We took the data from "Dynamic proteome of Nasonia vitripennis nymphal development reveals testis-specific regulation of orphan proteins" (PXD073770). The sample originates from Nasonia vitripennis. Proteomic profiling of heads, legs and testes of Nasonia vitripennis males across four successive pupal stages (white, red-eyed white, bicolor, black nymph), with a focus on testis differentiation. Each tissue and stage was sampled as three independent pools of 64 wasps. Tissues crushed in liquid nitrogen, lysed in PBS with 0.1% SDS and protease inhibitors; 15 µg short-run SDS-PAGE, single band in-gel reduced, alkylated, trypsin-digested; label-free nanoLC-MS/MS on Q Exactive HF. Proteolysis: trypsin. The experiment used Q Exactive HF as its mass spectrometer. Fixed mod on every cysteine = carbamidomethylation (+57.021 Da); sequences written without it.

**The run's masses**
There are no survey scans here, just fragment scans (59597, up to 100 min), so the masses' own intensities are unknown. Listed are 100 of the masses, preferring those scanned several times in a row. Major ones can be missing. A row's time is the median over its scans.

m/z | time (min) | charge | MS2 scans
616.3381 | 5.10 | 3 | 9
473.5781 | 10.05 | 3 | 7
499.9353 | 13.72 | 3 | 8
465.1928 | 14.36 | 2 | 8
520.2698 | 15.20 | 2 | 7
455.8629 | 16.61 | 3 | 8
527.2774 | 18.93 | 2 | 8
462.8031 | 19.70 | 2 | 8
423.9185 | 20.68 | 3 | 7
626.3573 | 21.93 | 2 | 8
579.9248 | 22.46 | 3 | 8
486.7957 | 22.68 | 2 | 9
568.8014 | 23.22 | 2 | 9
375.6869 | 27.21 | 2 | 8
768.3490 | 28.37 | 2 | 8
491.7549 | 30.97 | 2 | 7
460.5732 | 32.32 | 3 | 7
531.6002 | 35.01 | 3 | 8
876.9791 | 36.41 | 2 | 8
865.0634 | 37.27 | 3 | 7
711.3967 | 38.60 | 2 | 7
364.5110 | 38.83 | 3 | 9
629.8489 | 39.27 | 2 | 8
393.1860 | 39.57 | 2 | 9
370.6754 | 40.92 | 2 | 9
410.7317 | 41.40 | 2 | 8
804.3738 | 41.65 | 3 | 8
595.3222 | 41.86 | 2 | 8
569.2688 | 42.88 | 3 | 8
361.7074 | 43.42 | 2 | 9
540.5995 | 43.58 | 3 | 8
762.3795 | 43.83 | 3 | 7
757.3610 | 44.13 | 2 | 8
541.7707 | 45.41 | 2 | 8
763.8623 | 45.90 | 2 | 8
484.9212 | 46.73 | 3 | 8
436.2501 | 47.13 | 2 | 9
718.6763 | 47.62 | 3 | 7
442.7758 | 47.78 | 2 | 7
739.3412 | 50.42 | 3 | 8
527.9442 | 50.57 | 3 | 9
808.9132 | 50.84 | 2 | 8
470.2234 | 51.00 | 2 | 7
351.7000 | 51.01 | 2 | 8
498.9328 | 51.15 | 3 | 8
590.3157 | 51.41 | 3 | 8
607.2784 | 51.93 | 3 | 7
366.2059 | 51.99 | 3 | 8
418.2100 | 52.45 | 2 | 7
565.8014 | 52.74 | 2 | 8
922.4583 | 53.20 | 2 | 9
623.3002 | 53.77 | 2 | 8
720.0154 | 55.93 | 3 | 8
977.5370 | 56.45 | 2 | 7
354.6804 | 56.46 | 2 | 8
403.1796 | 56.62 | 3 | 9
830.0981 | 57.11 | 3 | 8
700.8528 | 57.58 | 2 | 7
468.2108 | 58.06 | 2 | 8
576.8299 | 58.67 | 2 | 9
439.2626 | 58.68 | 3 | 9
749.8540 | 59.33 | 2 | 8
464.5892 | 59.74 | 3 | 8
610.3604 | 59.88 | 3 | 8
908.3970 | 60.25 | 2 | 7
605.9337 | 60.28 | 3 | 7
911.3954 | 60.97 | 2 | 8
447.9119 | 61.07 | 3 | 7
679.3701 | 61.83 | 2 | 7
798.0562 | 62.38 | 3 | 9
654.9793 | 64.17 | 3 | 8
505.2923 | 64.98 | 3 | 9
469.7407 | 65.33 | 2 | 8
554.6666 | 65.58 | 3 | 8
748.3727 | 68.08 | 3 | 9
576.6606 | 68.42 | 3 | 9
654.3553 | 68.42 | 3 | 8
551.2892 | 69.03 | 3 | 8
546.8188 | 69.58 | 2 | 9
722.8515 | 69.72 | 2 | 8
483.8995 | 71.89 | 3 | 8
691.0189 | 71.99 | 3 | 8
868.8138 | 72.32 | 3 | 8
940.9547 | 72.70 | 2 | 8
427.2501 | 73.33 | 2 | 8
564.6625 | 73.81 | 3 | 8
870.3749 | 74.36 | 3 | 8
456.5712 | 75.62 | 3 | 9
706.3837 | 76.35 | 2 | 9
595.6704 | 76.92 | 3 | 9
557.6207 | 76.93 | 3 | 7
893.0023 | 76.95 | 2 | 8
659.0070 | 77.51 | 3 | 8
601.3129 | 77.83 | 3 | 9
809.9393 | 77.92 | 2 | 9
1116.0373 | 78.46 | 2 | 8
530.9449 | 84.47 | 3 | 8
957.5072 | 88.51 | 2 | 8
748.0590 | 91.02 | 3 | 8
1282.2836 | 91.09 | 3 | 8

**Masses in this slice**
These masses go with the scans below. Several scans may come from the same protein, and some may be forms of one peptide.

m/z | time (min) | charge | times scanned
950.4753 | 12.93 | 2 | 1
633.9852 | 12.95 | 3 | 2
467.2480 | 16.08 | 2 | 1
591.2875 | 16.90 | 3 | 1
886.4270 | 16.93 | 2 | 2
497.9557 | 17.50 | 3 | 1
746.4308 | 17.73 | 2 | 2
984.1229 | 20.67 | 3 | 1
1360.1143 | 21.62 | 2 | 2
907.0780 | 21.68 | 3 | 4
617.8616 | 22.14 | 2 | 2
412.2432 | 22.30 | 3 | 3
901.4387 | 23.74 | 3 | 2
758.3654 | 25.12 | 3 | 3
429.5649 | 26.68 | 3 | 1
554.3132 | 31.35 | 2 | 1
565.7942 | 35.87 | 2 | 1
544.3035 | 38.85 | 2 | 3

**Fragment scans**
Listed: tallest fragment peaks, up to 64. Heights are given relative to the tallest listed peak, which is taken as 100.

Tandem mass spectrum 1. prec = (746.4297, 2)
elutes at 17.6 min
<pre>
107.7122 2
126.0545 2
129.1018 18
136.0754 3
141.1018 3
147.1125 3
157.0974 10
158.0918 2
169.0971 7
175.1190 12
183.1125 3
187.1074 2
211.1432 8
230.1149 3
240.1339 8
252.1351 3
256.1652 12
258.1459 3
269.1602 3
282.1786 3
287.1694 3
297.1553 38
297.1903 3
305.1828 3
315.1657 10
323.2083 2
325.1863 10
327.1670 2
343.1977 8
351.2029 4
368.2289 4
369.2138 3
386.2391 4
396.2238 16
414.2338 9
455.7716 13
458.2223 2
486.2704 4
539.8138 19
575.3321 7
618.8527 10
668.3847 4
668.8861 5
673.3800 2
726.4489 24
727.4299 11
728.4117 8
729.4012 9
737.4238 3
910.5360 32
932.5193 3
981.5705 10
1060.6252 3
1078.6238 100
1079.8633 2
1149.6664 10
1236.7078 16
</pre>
Ions assigned:
147.1125 → y1
726.4489 → y6
910.5360 → y8
455.7716 → y8^2
981.5705 → y9
1078.6238 → y10
539.8138 → y10^2
1149.6664 → y11
575.3321 → y11^2
618.8527 → y12^2
668.3847 → y13^2
157.0974 → b2
256.1652 → b3
343.1977 → b4
414.2338 → b5
673.3800 → b14^2
258.1459 → y2-18
386.2391 → y3-18
1060.6252 → y10-18
325.1863 → b4-18
396.2238 → b5-18
129.1018 → a2
737.4238 → precursor-18^2
141.1018 → internal-AP-28
169.0971 → internal-AP
187.1074 → internal-VS
240.1339 → internal-APA
323.2083 → internal-PPK
327.1670 → internal-SAPA
668.8861 → y13^2 M+1
Interpretation: GVVSAPAPSPPKKEK, confident, 99%

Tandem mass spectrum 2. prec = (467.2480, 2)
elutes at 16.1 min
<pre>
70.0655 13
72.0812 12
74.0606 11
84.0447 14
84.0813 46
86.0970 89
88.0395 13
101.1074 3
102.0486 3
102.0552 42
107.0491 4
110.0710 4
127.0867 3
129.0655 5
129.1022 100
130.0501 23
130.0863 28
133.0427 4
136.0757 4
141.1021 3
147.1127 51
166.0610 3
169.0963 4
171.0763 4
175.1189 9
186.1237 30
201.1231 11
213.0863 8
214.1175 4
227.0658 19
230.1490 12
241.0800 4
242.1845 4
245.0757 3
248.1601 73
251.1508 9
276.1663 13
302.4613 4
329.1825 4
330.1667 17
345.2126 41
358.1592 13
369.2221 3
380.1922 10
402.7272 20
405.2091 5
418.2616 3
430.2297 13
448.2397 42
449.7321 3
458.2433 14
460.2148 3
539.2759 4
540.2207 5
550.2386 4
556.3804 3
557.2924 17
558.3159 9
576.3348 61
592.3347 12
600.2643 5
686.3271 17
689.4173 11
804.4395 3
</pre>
Ions assigned:
147.1127 → y1
248.1601 → y2
448.2397 → y4
576.3348 → y5
689.4173 → y6
345.2126 → y6^2
804.4395 → y7
402.7272 → y7^2
130.0501 → b1
245.0757 → b2
358.1592 → b3
557.2924 → b5
129.1022 → y1-18
130.0863 → y1-17
230.1490 → y2-18
430.2297 → y4-18
227.0658 → b2-18
539.2759 → b5-18
102.0552 → a1
330.1667 → a3
458.2433 → precursor-18^2
242.1845 → internal-IK
329.1825 → internal-KAE
74.0606 → immonium T
84.0447 → immonium E-18
84.0813 → immonium K-17
86.0970 → immonium L/I
88.0395 → immonium D
101.1074 → immonium K
Interpretation: [Acetyl]-SDIKAETK, confident, 99%

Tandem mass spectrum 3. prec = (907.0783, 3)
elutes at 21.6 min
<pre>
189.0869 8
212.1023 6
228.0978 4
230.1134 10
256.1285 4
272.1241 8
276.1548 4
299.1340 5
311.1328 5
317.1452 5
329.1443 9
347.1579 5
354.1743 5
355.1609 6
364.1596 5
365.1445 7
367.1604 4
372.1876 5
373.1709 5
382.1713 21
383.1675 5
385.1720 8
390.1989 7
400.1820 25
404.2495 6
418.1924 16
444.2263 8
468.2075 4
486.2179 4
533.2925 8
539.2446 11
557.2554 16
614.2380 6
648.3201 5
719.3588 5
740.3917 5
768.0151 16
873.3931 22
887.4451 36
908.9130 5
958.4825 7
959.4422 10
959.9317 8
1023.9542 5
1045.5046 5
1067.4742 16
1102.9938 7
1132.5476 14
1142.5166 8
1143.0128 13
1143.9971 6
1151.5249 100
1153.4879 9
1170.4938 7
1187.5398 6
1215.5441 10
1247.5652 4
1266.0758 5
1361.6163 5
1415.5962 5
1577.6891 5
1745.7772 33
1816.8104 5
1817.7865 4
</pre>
Ions assigned:
276.1548 → y2
404.2495 → y3
533.2925 → y4
648.3201 → y5
719.3588 → y6
887.4451 → y8
444.2263 → y8^2
958.4825 → y9
1045.5046 → y10
1132.5476 → y11
1247.5652 → y12
1361.6163 → y13
1577.6891 → y15
1745.7772 → y17
873.3931 → y17^2
1816.8104 → y18
908.9130 → y18^2
959.4422 → y19^2
1023.9542 → y20^2
1067.4742 → y21^2
1102.9938 → y22^2
1151.5249 → y23^2
1215.5441 → y25^2
1266.0758 → y26^2
189.0869 → b2
347.1579 → b4
418.1924 → b5
1143.0128 → y23-17^2
272.1241 → b3-18
329.1443 → b4-18
400.1820 → b5-18
390.1989 → a5
212.1023 → internal-TGA-18
230.1134 → internal-TGA
256.1285 → internal-PAS
317.1452 → internal-STGA
355.1609 → internal-PAAD
373.1709 → internal-DEK
385.1720 → internal-PASE
486.2179 → internal-PASET
557.2554 → internal-PASETA
614.2380 → internal-PASEND
Interpretation: TSTGAPASETAPASENDSSAPAADEKKE, confident, 99%

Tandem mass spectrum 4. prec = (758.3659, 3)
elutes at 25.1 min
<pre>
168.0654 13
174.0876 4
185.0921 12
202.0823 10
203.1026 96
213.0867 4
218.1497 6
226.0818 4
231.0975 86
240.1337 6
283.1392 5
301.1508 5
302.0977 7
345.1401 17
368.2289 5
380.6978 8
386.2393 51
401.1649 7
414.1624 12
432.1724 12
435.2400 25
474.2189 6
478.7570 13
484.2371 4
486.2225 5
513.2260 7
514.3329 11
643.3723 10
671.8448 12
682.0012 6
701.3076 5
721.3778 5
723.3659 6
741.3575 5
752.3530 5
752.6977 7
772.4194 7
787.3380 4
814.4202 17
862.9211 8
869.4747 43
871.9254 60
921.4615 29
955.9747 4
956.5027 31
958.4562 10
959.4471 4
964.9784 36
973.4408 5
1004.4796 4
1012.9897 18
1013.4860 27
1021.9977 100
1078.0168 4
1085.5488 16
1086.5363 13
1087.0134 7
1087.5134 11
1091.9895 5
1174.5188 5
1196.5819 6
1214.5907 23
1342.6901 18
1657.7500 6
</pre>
Ions assigned:
218.1497 → y2
386.2393 → y4
514.3329 → y5
643.3723 → y6
772.4194 → y7
869.4747 → y8
435.2400 → y8^2
956.5027 → y9
478.7570 → y9^2
1085.5488 → y10
1214.5907 → y11
1342.6901 → y12
671.8448 → y12^2
721.3778 → y13^2
814.4202 → y15^2
871.9254 → y16^2
921.4615 → y17^2
964.9784 → y18^2
1021.9977 → y19^2
231.0975 → b2
345.1401 → b3
432.1724 → b4
368.2289 → y4-18
1196.5819 → y11-18
862.9211 → y16-18^2
955.9747 → y18-18^2
1012.9897 → y19-18^2
1013.4860 → y19-17^2
1078.0168 → y20-17^2
213.0867 → b2-18
414.1624 → b4-18
513.2260 → b5-18
203.1026 → a2
752.3530 → precursor-18^3
174.0876 → internal-NS-28
185.0921 → internal-SP
202.0823 → internal-NS
240.1337 → internal-PAA
283.1392 → internal-NSV-18
301.1508 → internal-NSV
302.0977 → internal-DDA
401.1649 → internal-VDDA
474.2189 → internal-KEES
484.2371 → internal-PEEK
Interpretation: TENSVDDAVKEESPEEKPAAK, confident, 99%

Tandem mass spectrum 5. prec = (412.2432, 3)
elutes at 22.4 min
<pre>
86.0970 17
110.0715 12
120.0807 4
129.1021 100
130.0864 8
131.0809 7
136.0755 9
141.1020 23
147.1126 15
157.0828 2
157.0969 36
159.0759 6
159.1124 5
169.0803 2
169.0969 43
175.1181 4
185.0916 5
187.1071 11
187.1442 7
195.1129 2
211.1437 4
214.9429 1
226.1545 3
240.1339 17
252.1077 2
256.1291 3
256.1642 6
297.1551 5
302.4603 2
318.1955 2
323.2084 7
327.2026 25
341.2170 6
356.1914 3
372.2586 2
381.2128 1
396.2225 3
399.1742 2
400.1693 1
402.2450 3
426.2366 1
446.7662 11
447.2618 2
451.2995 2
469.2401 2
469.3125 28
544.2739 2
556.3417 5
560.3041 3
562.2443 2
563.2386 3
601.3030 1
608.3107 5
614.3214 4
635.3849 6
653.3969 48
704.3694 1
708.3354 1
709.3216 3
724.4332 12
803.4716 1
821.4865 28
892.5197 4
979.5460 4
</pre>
Against scan 1, the neutral mass is about 257.14 Da lighter. Shared peaks include scan 1's b2, b3 and y1. Shifted by that mass, divided by the ion's charge: scan 1's y6 to 469.3125 (y4 here), y8 to 653.3969 (y6 here), y8^2 to 327.2026 (y6^2 here), y9 to 724.4332 (y7 here), y10 to 821.4865 (y8 here).
Ions assigned:
147.1126 → y1
372.2586 → y3
469.3125 → y4
556.3417 → y5
653.3969 → y6
327.2026 → y6^2
724.4332 → y7
821.4865 → y8
892.5197 → y9
446.7662 → y9^2
979.5460 → y10
157.0969 → b2
256.1642 → b3
130.0864 → y1-17
451.2995 → y4-18
635.3849 → y6-18
318.1955 → y6-18^2
803.4716 → y8-18
402.2450 → y8-18^2
396.2225 → b5-18
129.1021 → a2
131.0809 → internal-SA-28
141.1020 → internal-AP-28
159.0759 → internal-SA
159.1124 → internal-VS-28
169.0969 → internal-AP
185.0916 → internal-PS
187.1071 → internal-VS
195.1129 → internal-PP
226.1545 → internal-PK
240.1339 → internal-APA
256.1291 → internal-SAP
323.2084 → internal-PPK
Interpretation: GVVSAPAPSPPKK, confident, 99%

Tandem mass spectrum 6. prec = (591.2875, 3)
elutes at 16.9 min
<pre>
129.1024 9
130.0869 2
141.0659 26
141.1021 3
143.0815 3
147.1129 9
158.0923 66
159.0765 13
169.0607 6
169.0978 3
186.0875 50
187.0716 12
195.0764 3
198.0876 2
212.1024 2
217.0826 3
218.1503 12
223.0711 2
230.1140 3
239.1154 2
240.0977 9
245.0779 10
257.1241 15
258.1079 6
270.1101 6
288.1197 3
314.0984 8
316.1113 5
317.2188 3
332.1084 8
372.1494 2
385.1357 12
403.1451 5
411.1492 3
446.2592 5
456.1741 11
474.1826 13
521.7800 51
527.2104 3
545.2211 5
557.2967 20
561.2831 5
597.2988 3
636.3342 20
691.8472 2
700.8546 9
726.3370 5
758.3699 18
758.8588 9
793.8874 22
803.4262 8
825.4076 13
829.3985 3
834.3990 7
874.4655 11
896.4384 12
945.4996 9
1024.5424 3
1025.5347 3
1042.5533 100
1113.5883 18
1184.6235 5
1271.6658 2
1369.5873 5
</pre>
Ions assigned:
147.1129 → y1
218.1503 → y2
317.2188 → y3
446.2592 → y4
561.2831 → y5
803.4262 → y7
874.4655 → y8
945.4996 → y9
1042.5533 → y10
521.7800 → y10^2
1113.5883 → y11
557.2967 → y11^2
1184.6235 → y12
1271.6658 → y13
636.3342 → y13^2
700.8546 → y14^2
758.3699 → y15^2
793.8874 → y16^2
829.3985 → y17^2
186.0875 → b2
257.1241 → b3
372.1494 → b4
129.1024 → y1-18
130.0869 → y1-17
1024.5424 → y10-18
1025.5347 → y10-17
691.8472 → y14-18^2
169.0607 → b2-17
239.1154 → b3-18
240.0977 → b3-17
158.0923 → a2
141.0659 → internal-SA-18
141.1021 → internal-AP-28
143.0815 → internal-AA
159.0765 → internal-SA
169.0978 → internal-AP
187.0716 → internal-AD
212.1024 → internal-SAA-18
217.0826 → internal-ES
230.1140 → internal-SAA
245.0779 → internal-DE
258.1079 → internal-AAD
270.1101 → internal-ESA-18
288.1197 → internal-ESA
314.0984 → internal-DES-18
316.1113 → internal-ADE
332.1084 → internal-DES
403.1451 → internal-ADES
597.2988 → internal-PAANKD
Interpretation: NAADESAAPAANKDEVAK, confident, 99%

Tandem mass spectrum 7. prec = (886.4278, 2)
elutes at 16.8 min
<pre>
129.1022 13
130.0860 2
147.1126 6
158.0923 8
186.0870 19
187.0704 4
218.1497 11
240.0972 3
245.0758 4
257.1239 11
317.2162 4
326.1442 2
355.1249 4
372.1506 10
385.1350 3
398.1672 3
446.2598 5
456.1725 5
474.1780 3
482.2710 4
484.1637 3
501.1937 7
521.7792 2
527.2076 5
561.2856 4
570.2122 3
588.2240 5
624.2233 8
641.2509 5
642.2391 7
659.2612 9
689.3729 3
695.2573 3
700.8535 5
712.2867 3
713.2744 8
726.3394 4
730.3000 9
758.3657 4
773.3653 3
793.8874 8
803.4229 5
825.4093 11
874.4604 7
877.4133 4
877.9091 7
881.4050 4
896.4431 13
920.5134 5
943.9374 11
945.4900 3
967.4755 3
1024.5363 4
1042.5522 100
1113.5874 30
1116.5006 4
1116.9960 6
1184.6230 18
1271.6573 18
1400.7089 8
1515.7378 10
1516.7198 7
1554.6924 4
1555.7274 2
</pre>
The same neutral mass as scan 6, at another charge and at about the same time. Recurring here: that scan's y10, y10^2, y11, y12, y13, y14^2, y15^2 and y16^2.
Ions assigned:
147.1126 → y1
218.1497 → y2
317.2162 → y3
446.2598 → y4
561.2856 → y5
803.4229 → y7
874.4604 → y8
945.4900 → y9
1042.5522 → y10
521.7792 → y10^2
1113.5874 → y11
1184.6230 → y12
1271.6573 → y13
1400.7089 → y14
700.8535 → y14^2
1515.7378 → y15
758.3657 → y15^2
793.8874 → y16^2
186.0870 → b2
257.1239 → b3
372.1506 → b4
501.1937 → b5
588.2240 → b6
659.2612 → b7
730.3000 → b8
1554.6924 → b16
129.1022 → y1-18
130.0860 → y1-17
1024.5363 → y10-18
240.0972 → b3-17
355.1249 → b4-17
484.1637 → b5-17
570.2122 → b6-18
641.2509 → b7-18
642.2391 → b7-17
712.2867 → b8-18
713.2744 → b8-17
158.0923 → a2
877.4133 → precursor-18^2
877.9091 → precursor-17^2
187.0704 → internal-AD
245.0758 → internal-DE
482.2710 → internal-PAANK
Interpretation: NAADESAAPAANKDEVAK, confident, 99%

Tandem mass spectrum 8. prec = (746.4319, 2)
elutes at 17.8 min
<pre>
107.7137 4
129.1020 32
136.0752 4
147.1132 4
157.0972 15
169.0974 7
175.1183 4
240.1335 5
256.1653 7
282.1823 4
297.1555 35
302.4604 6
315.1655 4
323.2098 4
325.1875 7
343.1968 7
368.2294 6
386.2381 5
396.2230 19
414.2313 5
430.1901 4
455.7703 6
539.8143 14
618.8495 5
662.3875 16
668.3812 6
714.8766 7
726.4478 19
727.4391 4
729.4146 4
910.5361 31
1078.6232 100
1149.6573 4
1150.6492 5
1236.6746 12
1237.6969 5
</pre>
The same precursor as scan 1 and at about the same time. Recurring here: that scan's y6, y8, y8^2, y10, y10^2, y11, y12^2 and y13^2.
Ions assigned:
147.1132 → y1
726.4478 → y6
910.5361 → y8
455.7703 → y8^2
1078.6232 → y10
539.8143 → y10^2
1149.6573 → y11
618.8495 → y12^2
668.3812 → y13^2
157.0972 → b2
256.1653 → b3
343.1968 → b4
414.2313 → b5
386.2381 → y3-18
325.1875 → b4-18
396.2230 → b5-18
129.1020 → a2
169.0974 → internal-AP
240.1335 → internal-APA
323.2098 → internal-PPK
Interpretation: GVVSAPAPSPPKKEK, confident, 99%

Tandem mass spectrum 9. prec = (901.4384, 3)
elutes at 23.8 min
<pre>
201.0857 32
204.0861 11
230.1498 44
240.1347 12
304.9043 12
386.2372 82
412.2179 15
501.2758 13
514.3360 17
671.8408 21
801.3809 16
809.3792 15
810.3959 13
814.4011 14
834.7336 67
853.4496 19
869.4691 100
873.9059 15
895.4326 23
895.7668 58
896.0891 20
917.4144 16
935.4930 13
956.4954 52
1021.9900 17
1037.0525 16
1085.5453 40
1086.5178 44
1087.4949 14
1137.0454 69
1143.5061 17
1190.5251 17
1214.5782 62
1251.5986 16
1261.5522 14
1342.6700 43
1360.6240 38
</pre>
Against scan 4, this peptide measures about 429.22 Da heavier. The peaks in common include scan 4's y8, y9, y10, y11, y12, y12^2, y15^2 and y19^2. Moved by the same mass, divided by the ion's charge: that scan's y16^2 to 1086.5178 (y20^2 here).
Ions assigned:
386.2372 → y4
514.3360 → y5
869.4691 → y8
956.4954 → y9
1085.5453 → y10
1214.5782 → y11
1342.6700 → y12
671.8408 → y12^2
814.4011 → y15^2
1021.9900 → y19^2
1086.5178 → y20^2
1137.0454 → y21^2
1251.5986 → y23^2
201.0857 → b2
1190.5251 → b11
1261.5522 → b12
1360.6240 → b13
809.3792 → b15^2
873.9059 → b16^2
917.4144 → b17^2
412.2179 → b4-18
895.4326 → precursor-18^3
895.7668 → precursor-17^3
230.1498 → internal-TK
240.1347 → internal-PAA
Interpretation: AETKTENSVDDAVKEESPEEKPAAK, confident, 99%

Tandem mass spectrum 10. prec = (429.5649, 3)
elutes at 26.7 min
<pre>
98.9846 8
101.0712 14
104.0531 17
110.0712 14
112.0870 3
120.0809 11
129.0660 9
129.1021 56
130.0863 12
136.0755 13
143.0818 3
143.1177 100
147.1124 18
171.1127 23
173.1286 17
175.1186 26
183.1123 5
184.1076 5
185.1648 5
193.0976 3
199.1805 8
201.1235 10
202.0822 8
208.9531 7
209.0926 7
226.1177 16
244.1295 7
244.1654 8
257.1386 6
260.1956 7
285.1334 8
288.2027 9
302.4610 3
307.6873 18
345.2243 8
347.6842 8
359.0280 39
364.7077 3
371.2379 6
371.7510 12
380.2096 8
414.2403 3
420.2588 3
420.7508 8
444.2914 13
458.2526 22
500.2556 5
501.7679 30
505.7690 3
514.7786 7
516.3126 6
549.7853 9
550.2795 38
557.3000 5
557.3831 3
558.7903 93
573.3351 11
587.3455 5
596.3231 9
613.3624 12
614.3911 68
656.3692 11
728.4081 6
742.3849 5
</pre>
Ions assigned:
175.1186 → y1
380.2096 → y6^2
458.2526 → y8^2
501.7679 → y9^2
558.7903 → y10^2
171.1127 → b2
500.2556 → y4-17
742.3849 → y6-17
549.7853 → y10-18^2
550.2795 → y10-17^2
143.1177 → a2
226.1177 → internal-SGV-18
244.1295 → internal-SGV
112.0870 → immonium R-17
Interpretation: GLNSGVEIEGRR, fairly confident, 90%

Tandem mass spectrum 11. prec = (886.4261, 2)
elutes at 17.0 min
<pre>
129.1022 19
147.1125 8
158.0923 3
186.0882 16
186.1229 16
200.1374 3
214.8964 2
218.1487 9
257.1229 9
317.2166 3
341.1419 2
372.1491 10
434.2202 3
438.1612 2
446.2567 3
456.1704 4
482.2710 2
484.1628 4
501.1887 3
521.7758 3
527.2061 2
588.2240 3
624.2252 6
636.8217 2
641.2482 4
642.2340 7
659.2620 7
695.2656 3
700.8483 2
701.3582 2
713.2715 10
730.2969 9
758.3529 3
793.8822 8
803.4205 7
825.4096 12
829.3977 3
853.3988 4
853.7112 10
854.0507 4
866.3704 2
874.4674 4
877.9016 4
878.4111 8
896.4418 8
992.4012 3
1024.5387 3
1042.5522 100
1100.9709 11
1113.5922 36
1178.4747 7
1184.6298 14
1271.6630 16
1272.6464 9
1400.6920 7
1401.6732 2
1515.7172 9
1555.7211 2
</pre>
Same neutral mass as scan 6, in a different charge state and at about the same time. Recurring here: scan 6's y10^2, y11, y12, y13, y14^2, y15^2, y16^2 and y17^2.
Ions assigned:
147.1125 → y1
218.1487 → y2
317.2166 → y3
446.2567 → y4
803.4205 → y7
874.4674 → y8
1042.5522 → y10
521.7758 → y10^2
1113.5922 → y11
1184.6298 → y12
1271.6630 → y13
1400.6920 → y14
700.8483 → y14^2
1515.7172 → y15
758.3529 → y15^2
793.8822 → y16^2
829.3977 → y17^2
186.0882 → b2
257.1229 → b3
372.1491 → b4
501.1887 → b5
588.2240 → b6
659.2620 → b7
730.2969 → b8
129.1022 → y1-18
200.1374 → y2-18
1024.5387 → y10-18
484.1628 → b5-17
641.2482 → b7-18
642.2340 → b7-17
713.2715 → b8-17
158.0923 → a2
877.9016 → precursor-17^2
482.2710 → internal-PAANK
Interpretation: NAADESAAPAANKDEVAK, confident, 99%

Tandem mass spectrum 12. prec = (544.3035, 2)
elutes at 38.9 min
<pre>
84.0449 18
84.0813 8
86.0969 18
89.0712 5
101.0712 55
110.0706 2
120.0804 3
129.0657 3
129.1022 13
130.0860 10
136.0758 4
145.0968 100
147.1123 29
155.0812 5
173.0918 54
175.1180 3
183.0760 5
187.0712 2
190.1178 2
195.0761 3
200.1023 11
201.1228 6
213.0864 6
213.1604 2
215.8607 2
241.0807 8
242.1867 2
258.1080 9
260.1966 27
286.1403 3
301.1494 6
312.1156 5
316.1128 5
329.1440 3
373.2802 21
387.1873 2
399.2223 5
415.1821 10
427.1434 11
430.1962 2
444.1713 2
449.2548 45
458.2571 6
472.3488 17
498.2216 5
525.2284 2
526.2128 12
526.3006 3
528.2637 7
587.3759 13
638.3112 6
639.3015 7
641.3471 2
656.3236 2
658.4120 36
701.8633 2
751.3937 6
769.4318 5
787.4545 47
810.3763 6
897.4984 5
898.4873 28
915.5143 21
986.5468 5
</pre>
Ions assigned:
147.1123 → y1
260.1966 → y2
373.2802 → y3
472.3488 → y4
587.3759 → y5
658.4120 → y6
787.4545 → y7
915.5143 → y8
458.2571 → y8^2
986.5468 → y9
173.0918 → b2
301.1494 → b3
430.1962 → b4
129.1022 → y1-18
130.0860 → y1-17
242.1867 → y2-18
897.4984 → y8-18
898.4873 → y8-17
449.2548 → y8-18^2
155.0812 → b2-18
145.0968 → a2
187.0712 → internal-AD
200.1023 → internal-AQ
213.1604 → internal-VI
258.1080 → internal-QE
286.1403 → internal-ADV
316.1128 → internal-EAD
329.1440 → internal-AQE
399.2223 → internal-ADVI
415.1821 → internal-EADV
444.1713 → internal-QEAD
84.0449 → immonium E-18
84.0813 → immonium K-17
86.0969 → immonium L/I
101.0712 → immonium Q
Interpretation: TAQEADVILK, confident, 99%

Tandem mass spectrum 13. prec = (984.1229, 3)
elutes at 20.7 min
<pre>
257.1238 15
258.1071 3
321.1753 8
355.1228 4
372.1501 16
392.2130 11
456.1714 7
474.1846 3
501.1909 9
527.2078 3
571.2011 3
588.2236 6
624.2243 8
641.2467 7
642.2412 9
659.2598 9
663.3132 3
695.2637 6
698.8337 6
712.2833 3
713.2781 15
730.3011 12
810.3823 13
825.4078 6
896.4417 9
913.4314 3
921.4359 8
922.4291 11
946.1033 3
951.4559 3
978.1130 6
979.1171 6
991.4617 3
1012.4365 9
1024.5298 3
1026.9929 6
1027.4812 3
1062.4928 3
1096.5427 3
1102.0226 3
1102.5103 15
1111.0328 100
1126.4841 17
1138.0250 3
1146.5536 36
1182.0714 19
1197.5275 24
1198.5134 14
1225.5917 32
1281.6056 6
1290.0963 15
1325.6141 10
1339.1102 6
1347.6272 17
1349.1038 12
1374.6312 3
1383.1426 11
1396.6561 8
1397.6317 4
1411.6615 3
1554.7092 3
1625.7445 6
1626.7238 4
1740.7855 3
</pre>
Relative to scan 7, the neutral mass is about 1178.51 Da heavier. Recurring here: scan 7's b3, b4, b5, b6, b7, b8 and b16. Moved by the same mass, divided by the ion's charge: scan 7's y1 to 1325.6141 (y13 here), y2 to 1396.6561 (y14 here), y10^2 to 1111.0328 (y22^2 here), y14^2 to 1290.0963 (y26^2 here), y15^2 to 1347.6272 (y27^2 here).
Ions assigned:
321.1753 → y3
392.2130 → y4
810.3823 → y8
1012.4365 → y10
1126.4841 → y11
1197.5275 → y12
1325.6141 → y13
663.3132 → y13^2
1396.6561 → y14
698.8337 → y14^2
991.4617 → y19^2
1026.9929 → y20^2
1062.4928 → y21^2
1111.0328 → y22^2
1146.5536 → y23^2
1182.0714 → y24^2
1225.5917 → y25^2
1290.0963 → y26^2
1347.6272 → y27^2
1383.1426 → y28^2
922.4291 → y28^3
946.1033 → y29^3
257.1238 → b3
372.1501 → b4
501.1909 → b5
588.2236 → b6
659.2598 → b7
730.3011 → b8
1554.7092 → b16
1625.7445 → b17
1102.0226 → y22-18^2
1102.5103 → y22-17^2
1138.0250 → y23-17^2
1281.6056 → y26-17^2
1339.1102 → y27-17^2
1374.6312 → y28-17^2
355.1228 → b4-17
571.2011 → b6-17
641.2467 → b7-18
642.2412 → b7-17
712.2833 → b8-18
713.2781 → b8-17
978.1130 → precursor-18^3
258.1071 → internal-AAD
Interpretation: NAADESAAPAANKDEVAKANSDSTTEASSK, confident, 99%

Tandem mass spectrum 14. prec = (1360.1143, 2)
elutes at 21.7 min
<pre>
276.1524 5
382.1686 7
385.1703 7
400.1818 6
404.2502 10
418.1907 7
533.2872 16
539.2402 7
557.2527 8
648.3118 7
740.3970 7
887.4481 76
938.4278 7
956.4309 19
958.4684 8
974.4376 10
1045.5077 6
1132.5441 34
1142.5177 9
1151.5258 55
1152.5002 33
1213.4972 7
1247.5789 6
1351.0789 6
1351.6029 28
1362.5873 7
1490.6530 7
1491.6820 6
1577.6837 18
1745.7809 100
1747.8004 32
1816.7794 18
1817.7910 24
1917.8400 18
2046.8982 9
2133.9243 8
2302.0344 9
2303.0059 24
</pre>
The same neutral mass as scan 3, in a different charge state and at about the same time. The peaks in common include scan 3's y9, y10, y11, y12, y15, y17, y18 and y23^2.
Ions assigned:
276.1524 → y2
404.2502 → y3
533.2872 → y4
648.3118 → y5
887.4481 → y8
958.4684 → y9
1045.5077 → y10
1132.5441 → y11
1247.5789 → y12
1490.6530 → y14
1577.6837 → y15
1745.7809 → y17
1816.7794 → y18
1917.8400 → y19
2046.8982 → y20
2133.9243 → y21
2302.0344 → y23
1151.5258 → y23^2
418.1907 → b5
974.4376 → b11
1142.5177 → b13
400.1818 → b5-18
956.4309 → b11-18
1351.0789 → precursor-18^2
1351.6029 → precursor-17^2
385.1703 → internal-PASE
557.2527 → internal-PASETA
1817.7910 → y18 M+1
Interpretation: TSTGAPASETAPASENDSSAPAADEKKE, confident, 99%

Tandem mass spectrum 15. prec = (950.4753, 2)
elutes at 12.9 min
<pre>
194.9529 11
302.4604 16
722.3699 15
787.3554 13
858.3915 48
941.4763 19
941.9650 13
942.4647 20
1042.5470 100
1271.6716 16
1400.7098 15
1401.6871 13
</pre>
Compared with scan 7, this peptide measures about 128.09 Da heavier. The peaks in common include scan 7's y10, y13 and y14. Moved by the same mass: that scan's b7 to 787.3554 (b8 here), b8 to 858.3915 (b9 here).
Ions assigned:
1042.5470 → y10
1271.6716 → y13
1400.7098 → y14
787.3554 → b8
858.3915 → b9
941.4763 → precursor-18^2
941.9650 → precursor-17^2
942.4647 → precursor-17^2 M+1
Interpretation: KNAADESAAPAANKDEVAK, tentative, 60%

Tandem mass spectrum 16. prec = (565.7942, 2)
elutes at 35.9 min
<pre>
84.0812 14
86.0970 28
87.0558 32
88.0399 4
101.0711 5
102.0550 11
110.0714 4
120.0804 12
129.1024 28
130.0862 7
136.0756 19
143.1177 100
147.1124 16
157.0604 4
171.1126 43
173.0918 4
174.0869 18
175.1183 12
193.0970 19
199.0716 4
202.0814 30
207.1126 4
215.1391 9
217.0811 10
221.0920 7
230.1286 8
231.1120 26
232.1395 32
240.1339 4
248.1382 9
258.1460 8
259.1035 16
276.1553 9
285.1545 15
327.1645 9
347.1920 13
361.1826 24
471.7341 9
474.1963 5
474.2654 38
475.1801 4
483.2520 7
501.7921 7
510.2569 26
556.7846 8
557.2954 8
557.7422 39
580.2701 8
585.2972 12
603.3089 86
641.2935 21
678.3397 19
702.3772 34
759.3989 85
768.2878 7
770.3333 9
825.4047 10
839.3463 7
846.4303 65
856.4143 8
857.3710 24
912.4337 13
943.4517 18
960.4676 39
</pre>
Ions assigned:
175.1183 → y1
232.1395 → y2
361.1826 → y3
474.2654 → y4
603.3089 → y5
702.3772 → y6
759.3989 → y7
846.4303 → y8
960.4676 → y9
171.1126 → b2
285.1545 → b3
585.2972 → y5-18
943.4517 → y9-17
471.7341 → y9-18^2
143.1177 → a2
556.7846 → precursor-18^2
174.0869 → internal-NS-28
202.0814 → internal-NS
259.1035 → internal-NSG
86.0970 → immonium L/I
87.0558 → immonium N
102.0550 → immonium E
Interpretation: GLNSGVEIEGR, confident, 99%
Likely interfering peptide: QFSEMYAEK [z=2] - y1 147.1124, y2 276.1553, y3 347.1920, y4 510.2569, y5 641.2935, y6 770.3333, y7 857.3710

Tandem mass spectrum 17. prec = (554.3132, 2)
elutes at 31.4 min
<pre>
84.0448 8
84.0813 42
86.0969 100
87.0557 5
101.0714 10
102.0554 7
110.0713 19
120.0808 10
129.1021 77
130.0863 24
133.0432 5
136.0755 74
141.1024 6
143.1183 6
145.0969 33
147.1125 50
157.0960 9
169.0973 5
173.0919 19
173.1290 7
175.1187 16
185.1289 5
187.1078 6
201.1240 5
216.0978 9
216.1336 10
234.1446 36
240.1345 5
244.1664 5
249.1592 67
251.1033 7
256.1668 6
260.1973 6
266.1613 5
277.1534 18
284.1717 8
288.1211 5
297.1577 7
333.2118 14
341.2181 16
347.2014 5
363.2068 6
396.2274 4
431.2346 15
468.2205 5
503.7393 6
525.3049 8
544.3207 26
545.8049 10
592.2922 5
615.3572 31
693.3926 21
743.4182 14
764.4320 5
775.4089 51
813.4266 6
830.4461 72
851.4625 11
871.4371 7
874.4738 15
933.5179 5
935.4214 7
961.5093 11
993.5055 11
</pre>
Ions assigned:
147.1125 → y1
244.1664 → y2
341.2181 → y3
525.3049 → y5
693.3926 → y7
347.2014 → y7^2
764.4320 → y8
851.4625 → y9
157.0960 → b2
256.1668 → b3
130.0863 → y1-17
933.5179 → y10-17
396.2274 → b5-18
129.1021 → a2
240.1345 → internal-APA
84.0813 → immonium K-17
Interpretation: GVVSAPAPSPPK picked at isotope +1, fairly confident, 95%

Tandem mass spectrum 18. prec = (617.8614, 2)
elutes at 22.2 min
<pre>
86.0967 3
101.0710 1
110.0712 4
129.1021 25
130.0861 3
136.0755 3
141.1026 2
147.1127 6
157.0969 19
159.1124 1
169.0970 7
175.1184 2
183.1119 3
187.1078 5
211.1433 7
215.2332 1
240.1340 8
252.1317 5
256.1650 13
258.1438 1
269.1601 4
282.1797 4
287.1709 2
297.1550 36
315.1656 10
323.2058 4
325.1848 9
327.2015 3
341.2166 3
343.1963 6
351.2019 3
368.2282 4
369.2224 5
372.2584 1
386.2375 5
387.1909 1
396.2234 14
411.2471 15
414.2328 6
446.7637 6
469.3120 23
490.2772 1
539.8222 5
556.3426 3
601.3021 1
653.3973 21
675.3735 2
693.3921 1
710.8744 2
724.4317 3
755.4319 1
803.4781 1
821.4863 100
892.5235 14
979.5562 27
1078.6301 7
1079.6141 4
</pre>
The same neutral mass as scan 5, in a different charge state and at about the same time. Shared peaks include scan 5's y5, y6, y6^2, y7, y8, y9, y9^2 and y10.
Ions assigned:
147.1127 → y1
372.2584 → y3
469.3120 → y4
556.3426 → y5
653.3973 → y6
327.2015 → y6^2
724.4317 → y7
821.4863 → y8
411.2471 → y8^2
892.5235 → y9
446.7637 → y9^2
979.5562 → y10
490.2772 → y10^2
1078.6301 → y11
157.0969 → b2
256.1650 → b3
343.1963 → b4
414.2328 → b5
130.0861 → y1-17
803.4781 → y8-18
325.1848 → b4-18
396.2234 → b5-18
129.1021 → a2
386.2375 → a5
141.1026 → internal-AP-28
159.1124 → internal-VS-28
169.0970 → internal-AP
187.1078 → internal-VS
240.1340 → internal-APA
258.1438 → internal-VSA
323.2058 → internal-PPK
Interpretation: GVVSAPAPSPPKK, confident, 99%

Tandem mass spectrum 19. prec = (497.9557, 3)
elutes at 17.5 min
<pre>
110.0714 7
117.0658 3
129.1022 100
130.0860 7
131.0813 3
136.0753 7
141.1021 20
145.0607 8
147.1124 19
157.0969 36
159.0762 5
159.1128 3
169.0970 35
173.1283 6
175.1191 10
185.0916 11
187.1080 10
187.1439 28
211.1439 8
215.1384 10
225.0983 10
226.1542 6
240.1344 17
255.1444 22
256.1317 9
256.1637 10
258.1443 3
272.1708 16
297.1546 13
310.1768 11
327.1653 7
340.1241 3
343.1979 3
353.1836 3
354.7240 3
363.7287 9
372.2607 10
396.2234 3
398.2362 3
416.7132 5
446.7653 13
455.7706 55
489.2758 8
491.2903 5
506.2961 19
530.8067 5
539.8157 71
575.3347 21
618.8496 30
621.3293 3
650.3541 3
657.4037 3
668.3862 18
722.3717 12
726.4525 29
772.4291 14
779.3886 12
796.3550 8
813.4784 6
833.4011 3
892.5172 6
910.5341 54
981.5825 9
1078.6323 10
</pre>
Same neutral mass as scan 1, at another charge and at about the same time. The peaks in common include scan 1's y8, y8^2, y9, y10, y10^2, y11^2, y12^2 and y13^2.
Ions assigned:
147.1124 → y1
726.4525 → y6
363.7287 → y6^2
813.4784 → y7
910.5341 → y8
455.7706 → y8^2
981.5825 → y9
491.2903 → y9^2
1078.6323 → y10
539.8157 → y10^2
575.3347 → y11^2
618.8496 → y12^2
668.3862 → y13^2
157.0969 → b2
256.1637 → b3
343.1979 → b4
130.0860 → y1-17
258.1443 → y2-18
354.7240 → y6-18^2
398.2362 → y7-18^2
892.5172 → y8-18
446.7653 → y8-18^2
530.8067 → y10-18^2
396.2234 → b5-18
129.1022 → a2
131.0813 → internal-SA-28
141.1021 → internal-AP-28
159.0762 → internal-SA
159.1128 → internal-VS-28
169.0970 → internal-AP
185.0916 → internal-PS
187.1080 → internal-VS
226.1542 → internal-PK
240.1344 → internal-APA
327.1653 → internal-SAPA
353.1836 → internal-PAPS
Interpretation: GVVSAPAPSPPKKEK, confident, 99%

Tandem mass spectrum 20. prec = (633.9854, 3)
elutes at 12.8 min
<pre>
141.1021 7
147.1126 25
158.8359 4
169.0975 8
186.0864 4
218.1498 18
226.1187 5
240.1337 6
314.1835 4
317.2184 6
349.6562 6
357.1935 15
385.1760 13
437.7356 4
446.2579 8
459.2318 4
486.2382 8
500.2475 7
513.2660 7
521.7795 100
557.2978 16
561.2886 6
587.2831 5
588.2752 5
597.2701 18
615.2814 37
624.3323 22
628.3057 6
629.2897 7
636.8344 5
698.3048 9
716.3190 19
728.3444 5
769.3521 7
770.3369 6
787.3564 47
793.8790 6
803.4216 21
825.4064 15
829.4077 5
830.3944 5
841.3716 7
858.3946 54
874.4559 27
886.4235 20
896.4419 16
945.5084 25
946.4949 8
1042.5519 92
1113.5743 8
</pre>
Relative to scan 7, this peptide measures about 128.09 Da heavier. Recurring here: scan 7's y5, y7, y8, y9, y10, y10^2, y11 and y16^2. Shifted by that mass: scan 7's b2 to 314.1835 (b3 here), b4 to 500.2475 (b5 here), b5 to 629.2897 (b6 here), b6 to 716.3190 (b7 here), b7 to 787.3564 (b8 here).
Ions assigned:
147.1126 → y1
218.1498 → y2
317.2184 → y3
446.2579 → y4
561.2886 → y5
803.4216 → y7
874.4559 → y8
437.7356 → y8^2
945.5084 → y9
1042.5519 → y10
521.7795 → y10^2
1113.5743 → y11
557.2978 → y11^2
793.8790 → y16^2
829.4077 → y17^2
886.4235 → y18^2
314.1835 → b3
500.2475 → b5
629.2897 → b6
716.3190 → b7
787.3564 → b8
858.3946 → b9
513.2660 → y10-17^2
226.1187 → b2-17
698.3048 → b7-18
349.6562 → b7-18^2
769.3521 → b8-18
770.3369 → b8-17
385.1760 → b8-18^2
841.3716 → b9-17
830.3944 → a9
628.3057 → precursor-17^3
141.1021 → internal-AP-28
169.0975 → internal-AP
186.0864 → internal-NA
240.1337 → internal-AAP
Interpretation: KNAADESAAPAANKDEVAK, confident, 99%

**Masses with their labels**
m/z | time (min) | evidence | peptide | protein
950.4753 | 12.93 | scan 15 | KNAADESAAPAANKDEVAK (uncertain) | Uncharacterized protein (A0A7M7G319), if the peptide is right
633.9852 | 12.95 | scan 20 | KNAADESAAPAANKDEVAK | Uncharacterized protein (A0A7M7G319)
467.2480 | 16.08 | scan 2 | [Acetyl]-SDIKAETK | Uncharacterized protein (A0A7M7G319)
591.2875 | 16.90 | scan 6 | NAADESAAPAANKDEVAK | Uncharacterized protein (A0A7M7G319)
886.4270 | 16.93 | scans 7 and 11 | NAADESAAPAANKDEVAK | Uncharacterized protein (A0A7M7G319)
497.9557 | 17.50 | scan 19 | GVVSAPAPSPPKKEK | Uncharacterized protein (A0A7M7G319)
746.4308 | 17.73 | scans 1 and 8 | GVVSAPAPSPPKKEK | Uncharacterized protein (A0A7M7G319)
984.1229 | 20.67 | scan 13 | NAADESAAPAANKDEVAKANSDSTTEASSK | Uncharacterized protein (A0A7M7G319)
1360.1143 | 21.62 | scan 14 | TSTGAPASETAPASENDSSAPAADEKKE | Uncharacterized protein (A0A7M7G319)
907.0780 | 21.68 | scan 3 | TSTGAPASETAPASENDSSAPAADEKKE | Uncharacterized protein (A0A7M7G319)
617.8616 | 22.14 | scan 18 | GVVSAPAPSPPKK | Uncharacterized protein (A0A7M7G319)
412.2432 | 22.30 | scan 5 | GVVSAPAPSPPKK | Uncharacterized protein (A0A7M7G319)
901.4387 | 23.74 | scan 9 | AETKTENSVDDAVKEESPEEKPAAK | Uncharacterized protein (A0A7M7G319)
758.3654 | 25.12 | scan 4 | TENSVDDAVKEESPEEKPAAK | Uncharacterized protein (A0A7M7G319)
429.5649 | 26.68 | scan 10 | GLNSGVEIEGRR | Uncharacterized protein (A0A7M7G319)
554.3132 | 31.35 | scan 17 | GVVSAPAPSPPK picked at isotope +1 | Uncharacterized protein (A0A7M7G319)
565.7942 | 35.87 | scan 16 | GLNSGVEIEGR | Uncharacterized protein (A0A7M7G319)
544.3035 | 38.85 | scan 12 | TAQEADVILK | Uncharacterized protein (A0A7M7G319)

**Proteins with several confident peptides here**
- Scans 1, 2, 3, 4, 5, 6, 7, 8, 9, 10, 11, 12, 13, 14, 16, 17, 18, 19 and 20: 13 peptides of Uncharacterized protein (100116625, A0A7M7G319). These scans cover residues 2-30, 45-66, 74-88 and 189-247 of its 247 residues. Scan 15 may belong here too.